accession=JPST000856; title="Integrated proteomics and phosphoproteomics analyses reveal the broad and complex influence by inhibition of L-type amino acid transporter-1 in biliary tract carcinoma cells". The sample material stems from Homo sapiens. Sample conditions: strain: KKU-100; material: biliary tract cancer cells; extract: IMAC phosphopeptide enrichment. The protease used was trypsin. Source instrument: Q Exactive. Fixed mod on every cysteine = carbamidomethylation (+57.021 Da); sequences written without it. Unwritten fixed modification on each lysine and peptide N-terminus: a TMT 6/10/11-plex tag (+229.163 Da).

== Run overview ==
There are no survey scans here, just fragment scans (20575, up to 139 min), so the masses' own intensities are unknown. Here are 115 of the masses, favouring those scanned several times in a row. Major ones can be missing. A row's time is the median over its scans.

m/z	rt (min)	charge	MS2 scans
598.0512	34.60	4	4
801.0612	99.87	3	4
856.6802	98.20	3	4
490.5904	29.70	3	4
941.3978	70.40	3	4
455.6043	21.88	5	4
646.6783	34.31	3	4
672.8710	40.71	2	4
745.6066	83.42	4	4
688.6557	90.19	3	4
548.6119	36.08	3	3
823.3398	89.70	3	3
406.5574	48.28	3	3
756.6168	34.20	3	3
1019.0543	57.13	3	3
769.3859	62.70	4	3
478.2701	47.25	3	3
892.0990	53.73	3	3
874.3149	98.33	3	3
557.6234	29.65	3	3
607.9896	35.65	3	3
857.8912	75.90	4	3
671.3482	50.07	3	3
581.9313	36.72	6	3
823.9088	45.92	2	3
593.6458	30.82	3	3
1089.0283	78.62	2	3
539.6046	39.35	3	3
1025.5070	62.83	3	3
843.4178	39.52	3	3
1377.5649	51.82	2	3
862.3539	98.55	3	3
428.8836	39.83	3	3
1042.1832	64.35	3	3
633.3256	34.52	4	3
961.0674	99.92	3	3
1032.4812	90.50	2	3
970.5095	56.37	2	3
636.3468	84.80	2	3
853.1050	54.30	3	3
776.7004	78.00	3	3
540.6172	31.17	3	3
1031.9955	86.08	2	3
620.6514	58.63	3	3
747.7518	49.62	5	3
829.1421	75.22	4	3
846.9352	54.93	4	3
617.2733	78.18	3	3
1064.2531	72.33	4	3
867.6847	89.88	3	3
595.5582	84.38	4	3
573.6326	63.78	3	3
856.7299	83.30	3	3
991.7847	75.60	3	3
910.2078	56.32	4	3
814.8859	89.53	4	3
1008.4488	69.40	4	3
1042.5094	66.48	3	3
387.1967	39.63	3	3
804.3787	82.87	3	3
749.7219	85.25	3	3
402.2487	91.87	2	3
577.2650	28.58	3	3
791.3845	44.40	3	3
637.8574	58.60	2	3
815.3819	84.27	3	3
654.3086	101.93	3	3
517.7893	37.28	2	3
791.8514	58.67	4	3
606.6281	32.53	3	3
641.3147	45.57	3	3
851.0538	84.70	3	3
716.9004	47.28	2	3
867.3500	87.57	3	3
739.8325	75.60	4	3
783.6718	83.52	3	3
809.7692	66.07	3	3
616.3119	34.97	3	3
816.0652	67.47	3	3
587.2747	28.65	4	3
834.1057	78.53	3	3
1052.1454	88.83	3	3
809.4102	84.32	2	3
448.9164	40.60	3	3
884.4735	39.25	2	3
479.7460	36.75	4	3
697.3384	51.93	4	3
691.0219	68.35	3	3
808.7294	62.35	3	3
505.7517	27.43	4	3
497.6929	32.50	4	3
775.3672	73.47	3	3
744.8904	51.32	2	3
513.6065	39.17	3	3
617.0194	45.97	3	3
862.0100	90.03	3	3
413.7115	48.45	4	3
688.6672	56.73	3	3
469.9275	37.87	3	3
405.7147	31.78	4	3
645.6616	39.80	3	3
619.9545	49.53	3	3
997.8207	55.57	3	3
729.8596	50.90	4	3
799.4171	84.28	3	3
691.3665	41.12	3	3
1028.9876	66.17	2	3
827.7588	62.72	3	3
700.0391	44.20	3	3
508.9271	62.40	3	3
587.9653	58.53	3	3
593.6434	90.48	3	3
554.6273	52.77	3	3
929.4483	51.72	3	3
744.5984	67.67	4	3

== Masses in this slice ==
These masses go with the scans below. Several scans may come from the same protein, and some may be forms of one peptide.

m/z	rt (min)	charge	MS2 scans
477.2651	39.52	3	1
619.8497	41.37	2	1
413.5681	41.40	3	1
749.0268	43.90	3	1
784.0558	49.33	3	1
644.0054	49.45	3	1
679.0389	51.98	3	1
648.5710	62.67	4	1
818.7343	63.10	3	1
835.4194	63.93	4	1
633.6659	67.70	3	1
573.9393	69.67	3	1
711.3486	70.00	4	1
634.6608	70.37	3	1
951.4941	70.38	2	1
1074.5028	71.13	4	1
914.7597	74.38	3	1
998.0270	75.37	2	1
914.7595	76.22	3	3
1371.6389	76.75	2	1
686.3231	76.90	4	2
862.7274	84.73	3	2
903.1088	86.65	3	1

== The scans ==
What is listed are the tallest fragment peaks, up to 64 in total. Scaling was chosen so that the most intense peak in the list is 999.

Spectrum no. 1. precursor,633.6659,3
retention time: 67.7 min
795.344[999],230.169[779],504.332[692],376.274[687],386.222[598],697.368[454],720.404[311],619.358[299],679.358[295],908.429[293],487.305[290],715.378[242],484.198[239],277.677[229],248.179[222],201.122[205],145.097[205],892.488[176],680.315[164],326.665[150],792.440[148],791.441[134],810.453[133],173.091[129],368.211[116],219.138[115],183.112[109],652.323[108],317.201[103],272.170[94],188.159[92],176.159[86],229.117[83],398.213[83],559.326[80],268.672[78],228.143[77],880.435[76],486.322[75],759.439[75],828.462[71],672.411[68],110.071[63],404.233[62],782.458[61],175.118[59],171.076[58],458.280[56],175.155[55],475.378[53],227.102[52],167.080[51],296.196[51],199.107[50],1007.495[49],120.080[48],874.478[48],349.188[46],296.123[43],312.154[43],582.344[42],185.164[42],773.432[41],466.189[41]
Peptide candidates:
* SS[Phospho]PVDLVTATDQK | 98%
Fragment assignments: y1 +K = 376.274, y2 +Q = 504.332, y3 +D = 619.358, y4 +T = 720.404, y5 +A = 791.441, y6 +T = 892.488, b1 +S = 317.201, b2 +S[Phospho] = 484.198, b4 +PV = 680.315, b5 +D = 795.344, b6 +L = 908.429, b7 +V = 1007.495, y2-H2O = 486.322, y2-NH3 = 487.305, y5-H2O = 773.432, y6-H2O = 874.478, b2-H3PO4 = 386.222, b2-H2O = 466.189, b4-H3PO4 = 582.344, b5-H3PO4 = 697.368, b6-H3PO4 = 810.453, a4 = 652.323, a6 = 880.435, internal TA-CO = 145.097, internal TA = 173.091, internal VT-H2O = 183.112, internal VT = 201.122, internal DL = 229.117, internal PVD = 312.154, whole tag = 230.169

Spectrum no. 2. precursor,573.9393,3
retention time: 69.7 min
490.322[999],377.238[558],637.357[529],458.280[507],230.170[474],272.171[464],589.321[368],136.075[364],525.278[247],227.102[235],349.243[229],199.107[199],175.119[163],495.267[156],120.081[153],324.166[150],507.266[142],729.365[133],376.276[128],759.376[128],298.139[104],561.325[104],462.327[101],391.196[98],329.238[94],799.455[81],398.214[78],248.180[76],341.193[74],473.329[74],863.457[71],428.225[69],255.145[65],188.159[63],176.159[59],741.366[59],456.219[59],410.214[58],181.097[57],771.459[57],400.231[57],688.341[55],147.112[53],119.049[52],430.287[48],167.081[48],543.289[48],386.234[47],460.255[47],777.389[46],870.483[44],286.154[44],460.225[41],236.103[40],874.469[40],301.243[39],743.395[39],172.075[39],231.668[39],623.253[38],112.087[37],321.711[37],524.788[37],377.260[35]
Peptide candidates:
* FLM[Oxidation]PEAYPSS[Phospho]PR | 95%
Fragment assignments: y1 +R = 175.119, y2 +P = 272.171, y5 +PSS[Phospho] = 623.253, b1 +F = 377.238, b2 +L = 490.322, b3 +M[Oxidation] = 637.357, b5 +PE = 863.457, y2-NH3 = 255.145, y3-H3PO4 = 341.193, y4-H3PO4 = 428.225, y5-H3PO4 = 525.278, y6-H3PO4 = 688.341, y7-H3PO4 = 759.376, b5-CH4SO = 799.455, a1 = 349.243, a2 = 462.327, internal PE-CO = 199.107, internal PE = 227.102, internal PEA = 298.139, R-NH3 immonium = 112.087, F immonium = 120.081, Y immonium = 136.075, whole tag = 230.170

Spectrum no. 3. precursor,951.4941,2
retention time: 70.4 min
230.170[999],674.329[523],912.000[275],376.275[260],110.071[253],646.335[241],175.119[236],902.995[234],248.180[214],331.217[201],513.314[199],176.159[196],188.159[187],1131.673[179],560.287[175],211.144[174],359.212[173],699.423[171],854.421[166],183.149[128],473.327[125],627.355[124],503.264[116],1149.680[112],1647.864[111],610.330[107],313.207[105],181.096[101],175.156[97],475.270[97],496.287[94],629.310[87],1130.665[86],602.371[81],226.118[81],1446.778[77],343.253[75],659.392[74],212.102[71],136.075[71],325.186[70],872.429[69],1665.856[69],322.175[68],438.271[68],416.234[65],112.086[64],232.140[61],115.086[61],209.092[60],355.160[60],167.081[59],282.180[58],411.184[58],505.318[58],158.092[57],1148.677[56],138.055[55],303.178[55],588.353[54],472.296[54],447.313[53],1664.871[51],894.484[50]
Peptide candidates:
* EGSGNPT[Phospho]PLINPLAGR | 90%
Fragment assignments: y1 +R = 175.119, y2 +G = 232.140, y3 +A = 303.178, y5 +PL = 513.314, y6 +N = 627.355, b1 +E = 359.212, b2 +G = 416.234, b3 +S = 503.264, b4 +G = 560.287, b5 +N = 674.329, y1-NH3 = 158.092, y5-NH3 = 496.287, y6-NH3 = 610.330, y11-H3PO4 = 1130.665, b7-H3PO4 = 854.421, a1 = 331.217, a3 = 475.270, a5 = 646.335, internal PLA = 282.180, internal INP = 325.186, internal PLIN = 438.271, R-NH3 immonium = 112.086, whole tag = 230.170

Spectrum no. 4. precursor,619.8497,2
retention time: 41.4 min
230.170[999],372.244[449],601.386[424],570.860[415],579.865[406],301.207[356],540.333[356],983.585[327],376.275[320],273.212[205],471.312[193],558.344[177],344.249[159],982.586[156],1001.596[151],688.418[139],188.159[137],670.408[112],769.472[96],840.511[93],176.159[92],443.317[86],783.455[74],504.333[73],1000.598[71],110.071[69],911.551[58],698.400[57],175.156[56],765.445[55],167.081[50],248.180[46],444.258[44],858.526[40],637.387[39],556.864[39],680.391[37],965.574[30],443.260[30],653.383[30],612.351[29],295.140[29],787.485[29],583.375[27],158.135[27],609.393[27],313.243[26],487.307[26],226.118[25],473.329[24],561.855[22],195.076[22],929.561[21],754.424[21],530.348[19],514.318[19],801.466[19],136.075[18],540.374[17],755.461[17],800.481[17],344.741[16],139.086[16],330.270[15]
Peptide candidates:
* AAVS[Phospho]PQK | 99%
Fragment assignments: y1 +K = 376.275, y2 +Q = 504.333, y3 +P = 601.386, b1 +A = 301.207, b2 +A = 372.244, b3 +V = 471.312, y2-NH3 = 487.307, y3-H2O = 583.375, y4-H3PO4 = 670.408, y5-H3PO4 = 769.472, y6-H3PO4 = 840.511, b4-H3PO4 = 540.333, b5-H3PO4 = 637.387, b6-H3PO4 = 765.445, a1 = 273.212, a2 = 344.249, a3 = 443.317, precursor-H3PO4(2+) = 570.860, internal PQ = 226.118, whole tag = 230.170

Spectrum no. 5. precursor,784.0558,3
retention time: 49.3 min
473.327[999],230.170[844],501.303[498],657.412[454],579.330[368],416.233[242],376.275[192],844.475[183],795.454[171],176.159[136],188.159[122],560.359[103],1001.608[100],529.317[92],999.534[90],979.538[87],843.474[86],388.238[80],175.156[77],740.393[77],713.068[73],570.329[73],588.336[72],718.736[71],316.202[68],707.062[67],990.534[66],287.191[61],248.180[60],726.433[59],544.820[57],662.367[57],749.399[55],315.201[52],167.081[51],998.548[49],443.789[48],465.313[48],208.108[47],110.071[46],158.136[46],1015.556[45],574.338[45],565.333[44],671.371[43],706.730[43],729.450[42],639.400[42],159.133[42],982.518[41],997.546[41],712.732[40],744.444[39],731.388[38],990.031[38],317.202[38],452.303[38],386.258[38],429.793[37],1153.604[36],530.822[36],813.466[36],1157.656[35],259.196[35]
Peptide candidates:
* GEIKDSS[Phospho]PSSS[Phospho]PSPK | 50%
* GEIKDSS[Phospho]PSS[Phospho]SPSPK | 45%
Localization is not certain.
Fragment assignments (top candidate): y1 +K = 376.275, y2 +P = 473.327, y3 +S = 560.359, y4 +P = 657.412, b1 +G = 287.191, b2 +E = 416.233, b3 +I = 529.317, b4(2+) +K = 443.789, b5 +D = 1001.608, b5(2+) = 501.303, b6(2+) +S = 544.820, y4-H2O = 639.400, y5-H3PO4 = 726.433, y6-H3PO4 = 813.466, y8-H3PO4 = 997.546, b7-H3PO4 = 1157.656, b7-H3PO4(2+) = 579.330, b9-H3PO4(2+) = 671.371, a1 = 259.196, a2 = 388.238, whole tag = 230.170, y8-H3PO4 iso1 = 998.548

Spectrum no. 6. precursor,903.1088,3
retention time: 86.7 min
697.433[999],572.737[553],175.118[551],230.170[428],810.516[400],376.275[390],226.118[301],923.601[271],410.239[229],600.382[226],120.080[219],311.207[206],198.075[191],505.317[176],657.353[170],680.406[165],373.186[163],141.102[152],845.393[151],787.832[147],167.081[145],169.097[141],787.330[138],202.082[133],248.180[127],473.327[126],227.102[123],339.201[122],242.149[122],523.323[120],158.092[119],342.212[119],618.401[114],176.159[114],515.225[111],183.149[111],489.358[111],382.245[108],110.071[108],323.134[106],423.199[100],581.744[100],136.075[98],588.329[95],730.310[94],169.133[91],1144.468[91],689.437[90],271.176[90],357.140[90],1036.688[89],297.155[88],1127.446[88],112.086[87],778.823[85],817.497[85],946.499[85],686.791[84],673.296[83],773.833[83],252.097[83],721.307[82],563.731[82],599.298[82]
Peptide candidates:
* DRDNDS[Phospho]DDVESNLLLPAGIALR | 99%
Fragment assignments: y1 +R = 175.118, y6 = 600.382, y7 +P = 697.433, y8 +L = 810.516, y9 +L = 923.601, y10 +L = 1036.688, b5 = 845.393, b5(2+) = 423.199, y1-NH3 = 158.092, y2-NH3 = 271.176, y3-NH3 = 342.212, y7-NH3 = 680.406, b2-H2O(2+) = 242.149, b3-NH3 = 599.298, b7-H3PO4(2+) = 515.225, b8-H3PO4 = 1144.468, b8-H3PO4(2+) = 572.737, b10-H3PO4(2+) = 686.791, b11-H3PO4(2+) = 730.310, b12-H3PO4(2+) = 787.330, a3 = 588.329, internal PA-CO = 141.102, internal PA = 169.097, internal SN = 202.082, internal PAG = 226.118, internal LPAG = 339.201, internal PAGIA = 410.239, internal PAGIAL = 523.323, R-NH3 immonium = 112.086, whole tag = 230.170, b12-H3PO4(2+) iso1 = 787.832

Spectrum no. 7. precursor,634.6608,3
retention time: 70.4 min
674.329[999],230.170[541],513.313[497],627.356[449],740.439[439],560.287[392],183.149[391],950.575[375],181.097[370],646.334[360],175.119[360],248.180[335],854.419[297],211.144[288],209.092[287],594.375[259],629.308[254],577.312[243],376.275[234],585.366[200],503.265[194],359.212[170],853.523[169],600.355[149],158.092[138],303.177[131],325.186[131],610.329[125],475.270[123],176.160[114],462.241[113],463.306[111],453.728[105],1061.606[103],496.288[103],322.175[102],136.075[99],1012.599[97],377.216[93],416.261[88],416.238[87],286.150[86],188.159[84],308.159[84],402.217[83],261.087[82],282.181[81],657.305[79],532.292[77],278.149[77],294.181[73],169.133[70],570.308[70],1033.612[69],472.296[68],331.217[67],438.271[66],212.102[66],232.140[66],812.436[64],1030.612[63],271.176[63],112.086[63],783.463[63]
The same neutral mass as scan 3, in a different charge state and at about the same time. Recurring here: scan 3's b3, b4, b5, y1, y2, y3, y5 and y6.
Peptide candidates:
* EGSGNPT[Phospho]PLINPLAGR | 99%
Fragment assignments: y1 +R = 175.119, y2 +G = 232.140, y3 +A = 303.177, y4 +L = 416.261, y5 +P = 513.313, y6 +N = 627.356, y7 +I = 740.439, y8 +L = 853.523, y9 +P = 950.575, b1 +E = 359.212, b2 +G = 416.238, b3 +S = 503.265, b4 +G = 560.287, b5 +N = 674.329, y1-NH3 = 158.092, y3-NH3 = 286.150, y5-NH3 = 496.288, y6-NH3 = 610.329, y10-H3PO4 = 1033.612, b5-NH3 = 657.305, b7-H3PO4 = 854.419, a1 = 331.217, a3 = 475.270, a4 = 532.292, a5 = 646.334, internal PL-CO = 183.149, internal PL = 211.144, internal NP = 212.102, internal PLA = 282.181, internal INP = 325.186, internal PLIN = 438.271, R-NH3 immonium = 112.086, whole tag = 230.170

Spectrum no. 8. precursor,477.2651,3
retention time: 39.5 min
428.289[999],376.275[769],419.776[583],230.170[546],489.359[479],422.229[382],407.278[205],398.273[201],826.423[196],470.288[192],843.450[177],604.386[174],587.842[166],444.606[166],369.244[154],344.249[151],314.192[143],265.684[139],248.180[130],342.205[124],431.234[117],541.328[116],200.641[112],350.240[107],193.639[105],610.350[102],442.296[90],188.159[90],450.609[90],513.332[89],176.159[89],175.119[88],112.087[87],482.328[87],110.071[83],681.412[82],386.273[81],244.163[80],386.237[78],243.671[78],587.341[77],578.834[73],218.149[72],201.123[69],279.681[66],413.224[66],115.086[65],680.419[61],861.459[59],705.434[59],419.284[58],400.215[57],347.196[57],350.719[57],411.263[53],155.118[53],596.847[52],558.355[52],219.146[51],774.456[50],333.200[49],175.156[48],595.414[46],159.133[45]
Peptide candidates:
* RTAS[Phospho]TDLK | 99%
Fragment assignments: y1 +K = 376.275, y2 +L = 489.359, y3 +D = 604.386, y4 +T = 705.434, b1 +R = 386.273, b1(2+) = 193.639, b2(2+) +T = 244.163, b3 +A = 558.355, b3(2+) = 279.681, y5-H3PO4 = 774.456, b2-NH3 = 470.288, b3-NH3 = 541.328, b4-H3PO4(2+) = 314.192, b6-H3PO4 = 843.450, b6-H3PO4(2+) = 422.229, precursor-H3PO4(3+) = 444.606, R-NH3 immonium = 112.087, whole tag = 230.170

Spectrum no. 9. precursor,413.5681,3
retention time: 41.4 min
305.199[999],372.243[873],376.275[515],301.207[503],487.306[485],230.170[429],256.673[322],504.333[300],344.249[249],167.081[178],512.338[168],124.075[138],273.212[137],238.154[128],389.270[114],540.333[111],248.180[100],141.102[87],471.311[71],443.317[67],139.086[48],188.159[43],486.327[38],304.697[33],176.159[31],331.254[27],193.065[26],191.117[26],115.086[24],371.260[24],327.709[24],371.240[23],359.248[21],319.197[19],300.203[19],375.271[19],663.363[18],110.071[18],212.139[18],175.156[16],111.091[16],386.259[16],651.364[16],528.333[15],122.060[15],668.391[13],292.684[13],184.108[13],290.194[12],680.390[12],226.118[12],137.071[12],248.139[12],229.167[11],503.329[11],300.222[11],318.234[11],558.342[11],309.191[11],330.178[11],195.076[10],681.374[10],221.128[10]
The same neutral mass as scan 4, at another charge and at about the same time. Recurring here: that scan's b1, b2, b3, y1 and y2.
Peptide candidates:
* AAVS[Phospho]PQK | 99%
Fragment assignments: y1 +K = 376.275, y2 +Q = 504.333, b1 +A = 301.207, b2 +A = 372.243, b3 +V = 471.311, y1-NH3 = 359.248, y2-NH3 = 487.306, y3-NH3(2+) = 292.684, b4-H3PO4 = 540.333, a1 = 273.212, a2 = 344.249, a3 = 443.317, internal PQ = 226.118, whole tag = 230.170

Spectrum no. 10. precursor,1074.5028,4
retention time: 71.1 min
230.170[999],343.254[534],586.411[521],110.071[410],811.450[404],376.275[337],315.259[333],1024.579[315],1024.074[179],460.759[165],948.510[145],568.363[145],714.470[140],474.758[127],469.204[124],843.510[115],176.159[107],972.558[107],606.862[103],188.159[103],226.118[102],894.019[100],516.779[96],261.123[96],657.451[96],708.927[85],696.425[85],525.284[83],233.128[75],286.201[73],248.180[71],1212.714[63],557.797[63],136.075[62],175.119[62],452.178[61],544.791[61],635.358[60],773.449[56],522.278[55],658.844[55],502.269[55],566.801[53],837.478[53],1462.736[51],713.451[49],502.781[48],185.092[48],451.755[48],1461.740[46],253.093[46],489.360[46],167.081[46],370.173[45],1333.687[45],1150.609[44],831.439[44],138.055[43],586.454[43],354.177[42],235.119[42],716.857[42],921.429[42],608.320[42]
Peptide candidates:
* LPQQDHTT[Phospho]TTDS[Phospho]EM[Oxidation]EEPYLQESKEEGAPLK | 20%
* LPQQDHTTT[Phospho]TDS[Phospho]EM[Oxidation]EEPYLQESKEEGAPLK | 15%
* LPQQDHTTTT[Phospho]DS[Phospho]EM[Oxidation]EEPYLQESKEEGAPLK | 15%
* LPQQDHTT[Phospho]T[Phospho]TDSEM[Oxidation]EEPYLQESKEEGAPLK | 10%
* other | 40%
Localization is not certain.
Fragment assignments (top candidate): y1 +K = 376.275, y2 +L = 489.360, y3 +P = 586.411, y4 +A = 657.451, y5 +G = 714.470, y6 +E = 843.510, y7 +E = 972.558, y9(2+) +SK = 708.927, y10(2+) +E = 773.449, y11(2+) +Q = 837.478, y12(2+) +L = 894.019, y14(2+) +PY = 1024.074, b1 +L = 343.254, b3 +PQ = 568.363, b4 +Q = 696.425, b5 +D = 811.450, b6 +H = 948.510, b6(2+) = 474.758, b7(2+) +T = 525.284, b8-H3PO4(2+) = 566.801, a1 = 315.259, internal PQ = 226.118, internal PY-CO = 233.128, internal DH = 253.093, internal PY = 261.123, internal PQQ = 354.177, internal PQQD = 469.204, internal PYLQ = 502.269, H immonium = 110.071, Y immonium = 136.075, whole tag = 230.170, y14(2+) iso1 = 1024.579

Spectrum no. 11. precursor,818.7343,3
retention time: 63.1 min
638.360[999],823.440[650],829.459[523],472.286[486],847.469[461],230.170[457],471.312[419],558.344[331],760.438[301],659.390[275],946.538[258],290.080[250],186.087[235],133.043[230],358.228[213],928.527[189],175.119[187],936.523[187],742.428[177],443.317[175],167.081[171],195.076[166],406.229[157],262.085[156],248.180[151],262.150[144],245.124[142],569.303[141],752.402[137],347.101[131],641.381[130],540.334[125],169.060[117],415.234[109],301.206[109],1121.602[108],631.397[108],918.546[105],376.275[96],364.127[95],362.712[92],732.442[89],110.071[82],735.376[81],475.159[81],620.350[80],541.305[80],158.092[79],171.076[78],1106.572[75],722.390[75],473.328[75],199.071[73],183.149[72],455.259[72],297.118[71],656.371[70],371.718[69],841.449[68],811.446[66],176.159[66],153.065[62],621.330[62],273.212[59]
Peptide candidates:
* AGISTTSVCEGQIANPS[Phospho]PISR | 99%
Fragment assignments: y1 +R = 175.119, y2 +S = 262.150, y4 +PI = 472.286, b1 +A = 301.206, b2 +G = 358.228, b3 +I = 471.312, b4 +S = 558.344, b5 +T = 659.390, b6 +T = 760.438, b7 +S = 847.469, b8 +V = 946.538, b9 +C = 1106.572, y1-NH3 = 158.092, y2-NH3 = 245.124, y4-NH3 = 455.259, y5-H3PO4 = 541.305, y6-H3PO4 = 638.360, y7-H3PO4 = 752.402, y8-H3PO4 = 823.440, y9-H3PO4 = 936.523, y11-H3PO4 = 1121.602, b4-H2O = 540.334, b5-H2O = 641.381, b6-H2O = 742.428, b7-H2O = 829.459, b8-H2O = 928.527, a1 = 273.212, a3 = 443.317, a5 = 631.397, a6 = 732.442, a8 = 918.546, internal GQ = 186.087, internal CE-CO = 262.085, internal CE = 290.080, internal CEG = 347.101, internal CEGQ = 475.159, C(cam) immonium = 133.043, whole tag = 230.170

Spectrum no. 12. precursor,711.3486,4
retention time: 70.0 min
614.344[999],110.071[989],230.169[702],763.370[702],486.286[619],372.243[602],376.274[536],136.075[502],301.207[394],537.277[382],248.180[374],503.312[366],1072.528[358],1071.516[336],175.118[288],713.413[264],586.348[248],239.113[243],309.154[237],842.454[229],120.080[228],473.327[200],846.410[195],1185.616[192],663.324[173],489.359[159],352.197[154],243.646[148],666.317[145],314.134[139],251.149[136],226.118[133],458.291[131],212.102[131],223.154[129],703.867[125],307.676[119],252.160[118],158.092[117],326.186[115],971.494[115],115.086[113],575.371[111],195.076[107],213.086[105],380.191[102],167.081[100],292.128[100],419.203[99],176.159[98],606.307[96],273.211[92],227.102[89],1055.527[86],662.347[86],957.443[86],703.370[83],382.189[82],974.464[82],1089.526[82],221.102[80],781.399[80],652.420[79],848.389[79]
Peptide candidates:
* AANQVEETLHTHLPQT[Phospho]PETNFR | 90%
* AANQVEETLHT[Phospho]HLPQTPETNFR | 10%
Localization is not certain.
Fragment assignments (top candidate): y1 +R = 175.118, y4 +TNF = 537.277, y5 +E = 666.317, y6 +P = 763.370, y6(2+) = 382.189, b1 +A = 301.207, b2 +A = 372.243, b3 +N = 486.286, b4 +Q = 614.344, b5 +V = 713.413, b6 +E = 842.454, b7 +E = 971.494, y1-NH3 = 158.092, y3-NH3 = 419.203, y7-H3PO4 = 846.410, y8-H3PO4 = 974.464, y9-H3PO4 = 1071.516, b8-NH3 = 1055.527, b11-H2O(2+) = 703.370, a1 = 273.211, a3 = 458.291, a4 = 586.348, internal HT-H2O = 221.102, internal LH-CO = 223.154, internal PQ = 226.118, internal PE = 227.102, internal HT = 239.113, internal LH = 251.149, internal TLH = 352.197, H immonium = 110.071, F immonium = 120.080, whole tag = 230.169, b11-H2O(2+) iso1 = 703.867, y9-H3PO4 iso1 = 1072.528

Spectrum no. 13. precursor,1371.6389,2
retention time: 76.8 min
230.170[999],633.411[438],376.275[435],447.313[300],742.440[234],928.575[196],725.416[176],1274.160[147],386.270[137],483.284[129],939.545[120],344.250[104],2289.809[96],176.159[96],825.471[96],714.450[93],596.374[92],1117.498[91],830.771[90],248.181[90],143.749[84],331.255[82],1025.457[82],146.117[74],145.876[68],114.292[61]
Peptide candidates:
* RNLETLPS[Phospho]FSS[Phospho]DEEDSVAK | 30%
* RNLETLPSFS[Phospho]S[Phospho]DEEDSVAK | 25%
* RNLETLPS[Phospho]FS[Phospho]SDEEDSVAK | 20%
* RNLET[Phospho]LPSFSS[Phospho]DEEDSVAK | 5%
* other | 20%
Localization is not certain.
Fragment assignments (top candidate): y1 +K = 376.275, y2 +A = 447.313, y4 +SV = 633.411, b1 +R = 386.270, b4 +NLE = 742.440, b2-NH3 = 483.284, b3-NH3 = 596.374, b4-NH3 = 725.416, b5-H2O = 825.471, b6-NH3 = 939.545, a4 = 714.450, whole tag = 230.170

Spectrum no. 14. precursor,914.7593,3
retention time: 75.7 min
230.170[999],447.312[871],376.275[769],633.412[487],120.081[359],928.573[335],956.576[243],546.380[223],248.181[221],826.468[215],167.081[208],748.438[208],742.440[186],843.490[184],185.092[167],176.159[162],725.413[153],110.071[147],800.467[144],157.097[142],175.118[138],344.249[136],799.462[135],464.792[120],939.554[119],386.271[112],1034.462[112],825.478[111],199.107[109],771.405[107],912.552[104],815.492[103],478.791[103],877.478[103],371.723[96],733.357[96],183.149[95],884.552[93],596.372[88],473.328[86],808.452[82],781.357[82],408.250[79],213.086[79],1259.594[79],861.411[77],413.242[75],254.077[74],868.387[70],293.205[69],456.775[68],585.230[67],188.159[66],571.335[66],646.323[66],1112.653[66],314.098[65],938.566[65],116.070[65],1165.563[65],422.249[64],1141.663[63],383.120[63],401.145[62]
Peptide candidates:
* RNLETLPSFS[Phospho]S[Phospho]DEEDSVAK | 45%
* RNLETLPS[Phospho]FSS[Phospho]DEEDSVAK | 30%
* RNLETLPS[Phospho]FS[Phospho]SDEEDSVAK | 25%
Localization is not certain.
Fragment assignments (top candidate): y1 +K = 376.275, y2 +A = 447.312, y3 +V = 546.380, y4 +S = 633.412, y5 +D = 748.438, y6 +E = 877.478, b1 +R = 386.271, b4 +NLE = 742.440, b4(2+) = 371.723, b5 +T = 843.490, b5(2+) = 422.249, b6 +L = 956.576, b6(2+) = 478.791, b3-NH3 = 596.372, b4-NH3 = 725.413, b5-H2O = 825.478, b5-NH3 = 826.468, b5-H2O(2+) = 413.242, b6-H2O = 938.566, a5 = 815.492, a6 = 928.573, internal PS-CO = 157.097, internal PS-H2O = 167.081, internal PS = 185.092, F immonium = 120.081, whole tag = 230.170

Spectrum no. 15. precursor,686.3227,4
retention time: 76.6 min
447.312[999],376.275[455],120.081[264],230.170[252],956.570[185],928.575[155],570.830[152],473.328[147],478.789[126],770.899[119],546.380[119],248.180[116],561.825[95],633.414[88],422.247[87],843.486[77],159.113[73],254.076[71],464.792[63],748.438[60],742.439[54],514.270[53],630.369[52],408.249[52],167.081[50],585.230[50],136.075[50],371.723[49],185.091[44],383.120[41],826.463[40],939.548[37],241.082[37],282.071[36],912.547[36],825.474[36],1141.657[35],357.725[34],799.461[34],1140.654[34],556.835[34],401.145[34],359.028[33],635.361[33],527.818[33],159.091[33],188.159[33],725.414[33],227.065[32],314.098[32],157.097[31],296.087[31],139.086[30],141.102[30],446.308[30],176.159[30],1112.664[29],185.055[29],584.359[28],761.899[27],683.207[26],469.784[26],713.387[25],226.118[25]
Peptide candidates:
* RNLETLPSFS[Phospho]S[Phospho]DEEDSVAK | 50%
* RNLETLPS[Phospho]FSS[Phospho]DEEDSVAK | 25%
* RNLETLPS[Phospho]FS[Phospho]SDEEDSVAK | 20%
Localization is not certain.
Fragment assignments (top candidate): y1 +K = 376.275, y2 +A = 447.312, y3 +V = 546.380, y4 +S = 633.414, y5 +D = 748.438, b4 = 742.439, b4(2+) = 371.723, b5 +T = 843.486, b5(2+) = 422.247, b6 +L = 956.570, b6(2+) = 478.789, b8 +PS = 1140.654, b8(2+) = 570.830, b4-NH3 = 725.414, b5-H2O = 825.474, b5-NH3 = 826.463, b6-NH3 = 939.548, b6-H2O(2+) = 469.784, b8-H2O(2+) = 561.825, b9-H2O(2+) = 635.361, a6 = 928.575, a8 = 1112.664, internal PS-CO = 157.097, internal PS-H2O = 167.081, internal PS = 185.091, F immonium = 120.081, whole tag = 230.170, b8 iso1 = 1141.657

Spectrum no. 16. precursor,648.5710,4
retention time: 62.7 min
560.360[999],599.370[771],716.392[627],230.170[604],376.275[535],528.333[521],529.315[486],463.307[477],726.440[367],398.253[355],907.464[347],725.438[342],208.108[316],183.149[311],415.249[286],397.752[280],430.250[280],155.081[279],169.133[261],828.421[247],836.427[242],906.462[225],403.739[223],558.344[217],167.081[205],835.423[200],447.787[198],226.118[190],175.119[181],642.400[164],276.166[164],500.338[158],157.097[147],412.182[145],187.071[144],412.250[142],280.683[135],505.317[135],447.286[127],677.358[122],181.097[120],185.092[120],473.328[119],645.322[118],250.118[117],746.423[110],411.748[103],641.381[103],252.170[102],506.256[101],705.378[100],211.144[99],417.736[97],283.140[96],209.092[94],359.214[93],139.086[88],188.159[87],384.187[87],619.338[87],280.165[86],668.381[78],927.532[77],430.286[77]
Peptide candidates:
* ANLACS[Phospho]PLGGGEPSPGAGEPSK | 80%
* ANLACSPLGGGEPS[Phospho]PGAGEPSK | 5%
Localization is not certain.
Fragment assignments (top candidate): y1 +K = 376.275, y2 +S = 463.307, y3 +P = 560.360, y3(2+) = 280.683, y5 +GE = 746.423, b2 +AN = 415.249, b3 +L = 528.333, b4 +A = 599.370, b6-H3PO4 = 828.421, a3 = 500.338, internal PGA = 226.118, internal PGAG = 283.140, internal PGAGE = 412.182, whole tag = 230.170

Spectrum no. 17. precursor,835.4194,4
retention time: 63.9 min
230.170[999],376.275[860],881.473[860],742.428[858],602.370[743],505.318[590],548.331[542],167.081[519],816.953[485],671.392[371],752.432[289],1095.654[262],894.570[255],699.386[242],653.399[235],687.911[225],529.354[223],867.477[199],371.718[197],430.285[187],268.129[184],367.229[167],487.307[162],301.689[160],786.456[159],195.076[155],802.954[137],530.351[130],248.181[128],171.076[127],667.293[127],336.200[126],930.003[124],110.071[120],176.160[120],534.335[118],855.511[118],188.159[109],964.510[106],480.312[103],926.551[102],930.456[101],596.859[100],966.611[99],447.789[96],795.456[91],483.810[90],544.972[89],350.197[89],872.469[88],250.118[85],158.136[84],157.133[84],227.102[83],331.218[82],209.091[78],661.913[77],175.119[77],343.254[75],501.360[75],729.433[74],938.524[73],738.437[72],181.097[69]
Peptide candidates:
* GLSPSAPAVAVQASNASASPPSGCPM[Oxidation]HEGK with an M+2 precursor | 30%
* GLSPSAPAVAVQASN[Deamidated]ASASPPSGCPM[Oxidation]HEGK with an M+1 precursor | 20%
* GLSPSAPAVAVQ[Deamidated]ASNASASPPSGCPM[Oxidation]HEGK with an M+1 precursor | 5%
* other | 45%
The 1 Da shift has two readings: isotope or deamidation.
Fragment assignments (top candidate): y1 +K = 376.275, b3 +GLS = 487.307, b5 +PS = 671.392, b6 +A = 742.428, H immonium = 110.071, whole tag = 230.170

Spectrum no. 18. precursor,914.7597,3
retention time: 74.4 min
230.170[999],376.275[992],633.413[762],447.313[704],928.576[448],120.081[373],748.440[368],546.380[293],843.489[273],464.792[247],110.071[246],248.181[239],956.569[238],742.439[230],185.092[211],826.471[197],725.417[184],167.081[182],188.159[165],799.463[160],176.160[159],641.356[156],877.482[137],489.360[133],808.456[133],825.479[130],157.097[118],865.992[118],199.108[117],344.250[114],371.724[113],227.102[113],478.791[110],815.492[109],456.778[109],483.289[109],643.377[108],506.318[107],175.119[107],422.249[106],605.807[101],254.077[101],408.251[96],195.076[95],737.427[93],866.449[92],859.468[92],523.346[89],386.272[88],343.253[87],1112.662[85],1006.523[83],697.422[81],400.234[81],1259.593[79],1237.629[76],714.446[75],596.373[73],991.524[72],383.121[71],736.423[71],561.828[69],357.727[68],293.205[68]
Peptide candidates:
* RNLETLPS[Phospho]FSS[Phospho]DEEDSVAK | 50%
* RNLETLPS[Phospho]FS[Phospho]SDEEDSVAK | 45%
Localization is not certain.
Fragment assignments (top candidate): y1 +K = 376.275, y2 +A = 447.313, y3 +V = 546.380, y4 +S = 633.413, y5 +D = 748.440, y6 +E = 877.482, y7 +E = 1006.523, b1 +R = 386.272, b4 +NLE = 742.439, b4(2+) = 371.724, b5 +T = 843.489, b5(2+) = 422.249, b6 +L = 956.569, b6(2+) = 478.791, y6-H2O = 859.468, b2-NH3 = 483.289, b3-NH3 = 596.373, b4-NH3 = 725.417, b5-H2O = 825.479, b8-H3PO4(2+) = 561.828, a4 = 714.446, a5 = 815.492, a6 = 928.576, F immonium = 120.081, whole tag = 230.170

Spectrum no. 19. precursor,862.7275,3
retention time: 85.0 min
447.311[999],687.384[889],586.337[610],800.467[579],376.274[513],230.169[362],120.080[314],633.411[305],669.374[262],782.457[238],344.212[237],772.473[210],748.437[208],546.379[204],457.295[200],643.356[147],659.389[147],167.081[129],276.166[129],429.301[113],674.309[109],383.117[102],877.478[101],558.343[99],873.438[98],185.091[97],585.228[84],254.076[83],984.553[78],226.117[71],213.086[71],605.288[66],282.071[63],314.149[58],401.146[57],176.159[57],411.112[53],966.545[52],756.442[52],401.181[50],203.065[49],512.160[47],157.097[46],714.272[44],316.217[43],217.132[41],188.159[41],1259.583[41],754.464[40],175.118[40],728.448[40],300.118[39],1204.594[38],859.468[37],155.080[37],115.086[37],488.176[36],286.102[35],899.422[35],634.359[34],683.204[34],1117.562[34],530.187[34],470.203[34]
Peptide candidates:
* NLETLPSFS[Phospho]S[Phospho]DEEDSVAK | 85%
* NLETLPS[Phospho]FSS[Phospho]DEEDSVAK | 5%
* NLETLPS[Phospho]FS[Phospho]SDEEDSVAK | 5%
Localization is not certain.
Fragment assignments (top candidate): y1 +K = 376.274, y2 +A = 447.311, y3 +V = 546.379, y4 +S = 633.411, y5 +D = 748.437, y6 +E = 877.478, b1 +N = 344.212, b2 +L = 457.295, b3 +E = 586.337, b4 +T = 687.384, b5 +L = 800.467, b7 +PS = 984.553, y6-H2O = 859.468, b4-H2O = 669.374, b5-H2O = 782.457, b7-H2O = 966.545, a1 = 316.217, a2 = 429.301, a3 = 558.343, a4 = 659.389, a5 = 772.473, internal PS-CO = 157.097, internal PS-H2O = 167.081, internal PS = 185.091, internal DS = 203.065, F immonium = 120.080, whole tag = 230.169

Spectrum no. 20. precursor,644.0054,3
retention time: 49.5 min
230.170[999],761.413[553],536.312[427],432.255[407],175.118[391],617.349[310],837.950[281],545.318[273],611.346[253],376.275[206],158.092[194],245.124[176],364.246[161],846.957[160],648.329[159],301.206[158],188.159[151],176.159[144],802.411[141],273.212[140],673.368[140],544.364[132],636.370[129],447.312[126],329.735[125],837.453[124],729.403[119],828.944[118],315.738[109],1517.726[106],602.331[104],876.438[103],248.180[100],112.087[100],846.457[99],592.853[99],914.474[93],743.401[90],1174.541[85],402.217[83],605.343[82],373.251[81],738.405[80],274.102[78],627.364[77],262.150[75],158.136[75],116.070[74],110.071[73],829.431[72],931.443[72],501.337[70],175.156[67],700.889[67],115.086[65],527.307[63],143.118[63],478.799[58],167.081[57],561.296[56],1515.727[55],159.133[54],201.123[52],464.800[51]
Peptide candidates:
* AKS[Phospho]TQDLSEGISR | 65%
* AKST[Phospho]QDLSEGISR | 35%
Localization is not certain.
Fragment assignments (top candidate): y1 +R = 175.118, y2 +S = 262.150, y4 +GI = 432.255, y5 +E = 561.296, y6 +S = 648.329, y7 +L = 761.413, y8 +D = 876.438, b1 +A = 301.206, b2(2+) +K = 329.735, y1-NH3 = 158.092, y2-NH3 = 245.124, y7-H2O = 743.401, b3-H3PO4(2+) = 364.246, b5-H3PO4(2+) = 478.799, b6-H3PO4(2+) = 536.312, b7-H3PO4(2+) = 592.853, b8-H3PO4(2+) = 636.370, b9-H3PO4(2+) = 700.889, b10-H3PO4(2+) = 729.403, a1 = 273.212, precursor-H3PO4(3+) = 611.346, internal LS = 201.123, internal SEG = 274.102, R-NH3 immonium = 112.087, whole tag = 230.170

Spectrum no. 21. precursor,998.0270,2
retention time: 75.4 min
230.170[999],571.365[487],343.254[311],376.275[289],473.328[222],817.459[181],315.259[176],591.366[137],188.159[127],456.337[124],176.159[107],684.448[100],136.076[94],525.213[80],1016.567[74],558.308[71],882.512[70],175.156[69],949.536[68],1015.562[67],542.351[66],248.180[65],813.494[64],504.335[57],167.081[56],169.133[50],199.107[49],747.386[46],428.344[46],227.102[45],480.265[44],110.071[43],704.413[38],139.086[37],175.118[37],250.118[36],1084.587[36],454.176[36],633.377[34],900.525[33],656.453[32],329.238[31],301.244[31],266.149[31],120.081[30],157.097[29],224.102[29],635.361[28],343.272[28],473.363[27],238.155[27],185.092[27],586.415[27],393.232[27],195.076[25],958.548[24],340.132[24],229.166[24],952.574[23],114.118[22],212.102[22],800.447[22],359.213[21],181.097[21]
Peptide candidates:
* LIDLES[Phospho]PTPESQK | 90%
* LIDLESPT[Phospho]PESQK | 5%
Localization is not certain.
Fragment assignments (top candidate): y1 +K = 376.275, y2 +Q = 504.335, y3 +S = 591.366, y5 +PE = 817.459, y7 +PT = 1015.562, b1 +L = 343.254, b2 +I = 456.337, b3 +D = 571.365, b4 +L = 684.448, b5 +E = 813.494, y8-H3PO4 = 1084.587, b6-H3PO4 = 882.512, a1 = 315.259, a2 = 428.344, a4 = 656.453, internal PT-H2O = 181.097, internal PT = 199.107, internal PE = 227.102, whole tag = 230.170, y7 iso1 = 1016.567

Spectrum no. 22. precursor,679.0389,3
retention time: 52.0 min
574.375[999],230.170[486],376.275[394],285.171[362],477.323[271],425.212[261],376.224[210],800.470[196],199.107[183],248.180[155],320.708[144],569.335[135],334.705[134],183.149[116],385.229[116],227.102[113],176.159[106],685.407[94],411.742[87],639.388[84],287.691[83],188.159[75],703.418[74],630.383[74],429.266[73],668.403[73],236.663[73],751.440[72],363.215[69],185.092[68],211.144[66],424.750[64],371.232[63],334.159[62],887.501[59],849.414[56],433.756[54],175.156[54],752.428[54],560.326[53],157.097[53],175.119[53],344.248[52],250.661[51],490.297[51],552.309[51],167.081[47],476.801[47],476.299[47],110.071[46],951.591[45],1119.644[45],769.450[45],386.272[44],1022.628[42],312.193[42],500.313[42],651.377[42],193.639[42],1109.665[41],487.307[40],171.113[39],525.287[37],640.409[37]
Peptide candidates:
* RNS[Phospho]VTPLASPEPTK | 99%
Fragment assignments: y1 +K = 376.275, y2 +T = 477.323, y3 +P = 574.375, y3(2+) = 287.691, y4 +E = 703.418, y5 +P = 800.470, y6 +S = 887.501, b1 +R = 386.272, b1(2+) = 193.639, b2 +N = 500.313, b2(2+) = 250.661, b3(2+) +S[Phospho] = 334.159, y4-H2O = 685.407, b3-H3PO4 = 569.335, b3-H3PO4(2+) = 285.171, b4-H3PO4 = 668.403, b4-H3PO4(2+) = 334.705, b5-H3PO4 = 769.450, b5-H2O = 849.414, b5-H3PO4(2+) = 385.229, b5-H2O(2+) = 425.212, b6-H3PO4(2+) = 433.756, b7-H3PO4(2+) = 490.297, internal SP-CO = 157.097, internal SP-H2O = 167.081, internal TP-CO = 171.113, internal PL-CO = 183.149, internal SP = 185.092, internal TP = 199.107, internal PL = 211.144, internal PE = 227.102, internal TPL = 312.193, whole tag = 230.170

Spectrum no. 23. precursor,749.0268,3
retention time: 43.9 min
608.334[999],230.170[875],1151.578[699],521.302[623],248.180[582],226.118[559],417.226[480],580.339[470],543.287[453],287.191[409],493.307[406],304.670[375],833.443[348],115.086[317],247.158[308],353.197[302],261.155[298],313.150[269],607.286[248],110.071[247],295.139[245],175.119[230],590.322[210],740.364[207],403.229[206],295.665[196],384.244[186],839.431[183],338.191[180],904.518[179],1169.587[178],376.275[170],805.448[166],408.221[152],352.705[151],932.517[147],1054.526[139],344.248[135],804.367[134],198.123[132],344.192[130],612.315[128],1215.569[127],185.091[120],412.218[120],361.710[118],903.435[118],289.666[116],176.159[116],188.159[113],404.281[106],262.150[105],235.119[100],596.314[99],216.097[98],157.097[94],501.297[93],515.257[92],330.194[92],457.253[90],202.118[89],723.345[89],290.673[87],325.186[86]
Peptide candidates:
* GPHSPQVPSQVQS[Phospho]PM[Oxidation]TSR | 98%
Fragment assignments: y1 +R = 175.119, y2 +S = 262.150, y5 +PM[Oxidation]T = 607.286, b1 +G = 287.191, b2 +P = 384.244, b3 +H = 521.302, b3(2+) = 261.155, b4 +S = 608.334, b4(2+) = 304.670, b5(2+) +P = 353.197, b6 +Q = 833.443, b6(2+) = 417.226, b7 +V = 932.517, y5-CH4SO = 543.287, y5-H2O(2+) = 295.139, y7-H3PO4 = 804.367, y8-H3PO4 = 903.435, y11-H3PO4 = 1215.569, b4-H2O = 590.322, b4-H2O(2+) = 295.665, b5-H2O(2+) = 344.192, b6-H2O(2+) = 408.221, a3 = 493.307, a4 = 580.339, a6 = 805.448, a7 = 904.518, internal SP-CO = 157.097, internal SP = 185.091, internal PQ-CO = 198.123, internal SQ = 216.097, internal PQ = 226.118, internal PH = 235.119, internal SPQ = 313.150, internal PQV = 325.186, internal SPQV = 412.218, H immonium = 110.071, whole tag = 230.170

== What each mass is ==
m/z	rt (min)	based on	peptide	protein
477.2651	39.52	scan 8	RTAS[Phospho]TDLK	RAB11FIP1
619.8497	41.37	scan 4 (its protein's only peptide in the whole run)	AAVS[Phospho]PQK	BRMS1 (rests on one peptide)
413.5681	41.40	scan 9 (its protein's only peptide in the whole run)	AAVS[Phospho]PQK	BRMS1 (rests on one peptide)
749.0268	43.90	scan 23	GPHSPQVPSQVQS[Phospho]PM[Oxidation]TSR	SIPA1L1
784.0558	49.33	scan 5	GEIKDSS[Phospho]PSSS[Phospho]PSPK (site uncertain)	RAB11FIP1
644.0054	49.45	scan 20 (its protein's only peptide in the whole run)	AKS[Phospho]TQDLSEGISR (site uncertain)	AKAP5 (rests on one peptide)
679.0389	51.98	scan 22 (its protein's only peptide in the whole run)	RNS[Phospho]VTPLASPEPTK	PFKFB3 (rests on one peptide)
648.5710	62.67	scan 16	ANLACS[Phospho]PLGGGEPSPGAGEPSK (site uncertain)	PRR12
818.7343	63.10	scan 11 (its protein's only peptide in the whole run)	AGISTTSVCEGQIANPS[Phospho]PISR	FAM222B (rests on one peptide)
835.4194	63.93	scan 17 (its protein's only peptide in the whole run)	GLSPSAPAVAVQASNASASPPSGCPM[Oxidation]HEGK with an M+2 precursor (only a guess)	HCCS, if the peptide is right (rests on one peptide)
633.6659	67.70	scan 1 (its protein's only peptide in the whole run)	SS[Phospho]PVDLVTATDQK	IMPA1 (rests on one peptide)
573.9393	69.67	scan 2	FLM[Oxidation]PEAYPSS[Phospho]PR	SIPA1L1
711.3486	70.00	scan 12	AANQVEETLHTHLPQT[Phospho]PETNFR (site uncertain)	ZMYM4
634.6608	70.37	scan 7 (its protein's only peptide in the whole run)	EGSGNPT[Phospho]PLINPLAGR	CNOT2 (rests on one peptide)
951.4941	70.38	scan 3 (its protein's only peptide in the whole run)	EGSGNPT[Phospho]PLINPLAGR	CNOT2 (rests on one peptide)
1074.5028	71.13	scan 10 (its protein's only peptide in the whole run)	LPQQDHTT[Phospho]TTDS[Phospho]EM[Oxidation]EEPYLQESKEEGAPLK (only a guess)	PHC2, if the peptide is right (rests on one peptide)
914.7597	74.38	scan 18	RNLETLPS[Phospho]FSS[Phospho]DEEDSVAK (site uncertain)	PRR12
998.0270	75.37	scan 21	LIDLES[Phospho]PTPESQK (site uncertain)	SIPA1L1
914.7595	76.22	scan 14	RNLETLPSFS[Phospho]S[Phospho]DEEDSVAK (site uncertain)	PRR12
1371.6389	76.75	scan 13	RNLETLPS[Phospho]FSS[Phospho]DEEDSVAK (only a guess)	PRR12, if the peptide is right
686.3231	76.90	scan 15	RNLETLPSFS[Phospho]S[Phospho]DEEDSVAK (site uncertain)	PRR12
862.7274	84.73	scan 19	NLETLPSFS[Phospho]S[Phospho]DEEDSVAK (site uncertain)	PRR12
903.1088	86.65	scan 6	DRDNDS[Phospho]DDVESNLLLPAGIALR	MYOF

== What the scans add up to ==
- Scans 2, 21 and 23: 3 peptides of Signal-induced proliferation-associated 1-like protein 1 (SIPA1L1, O43166). These scans cover residues 153-164, 1075-1092 and 1544-1556 of its 1804 residues.
- Scans 5 and 8: 2 peptides of Rab11 family-interacting protein 1 (RAB11FIP1, Q6WKZ4). These scans cover residues 277-284 and 333-347 of its 1283 residues.
- Scans 14, 15, 16, 18 and 19: 3 peptides of Proline-rich protein 12 (PRR12, Q9ULL5). These scans cover residues 327-348 and 1372-1390 of its 2036 residues. Scan 13 may belong here too.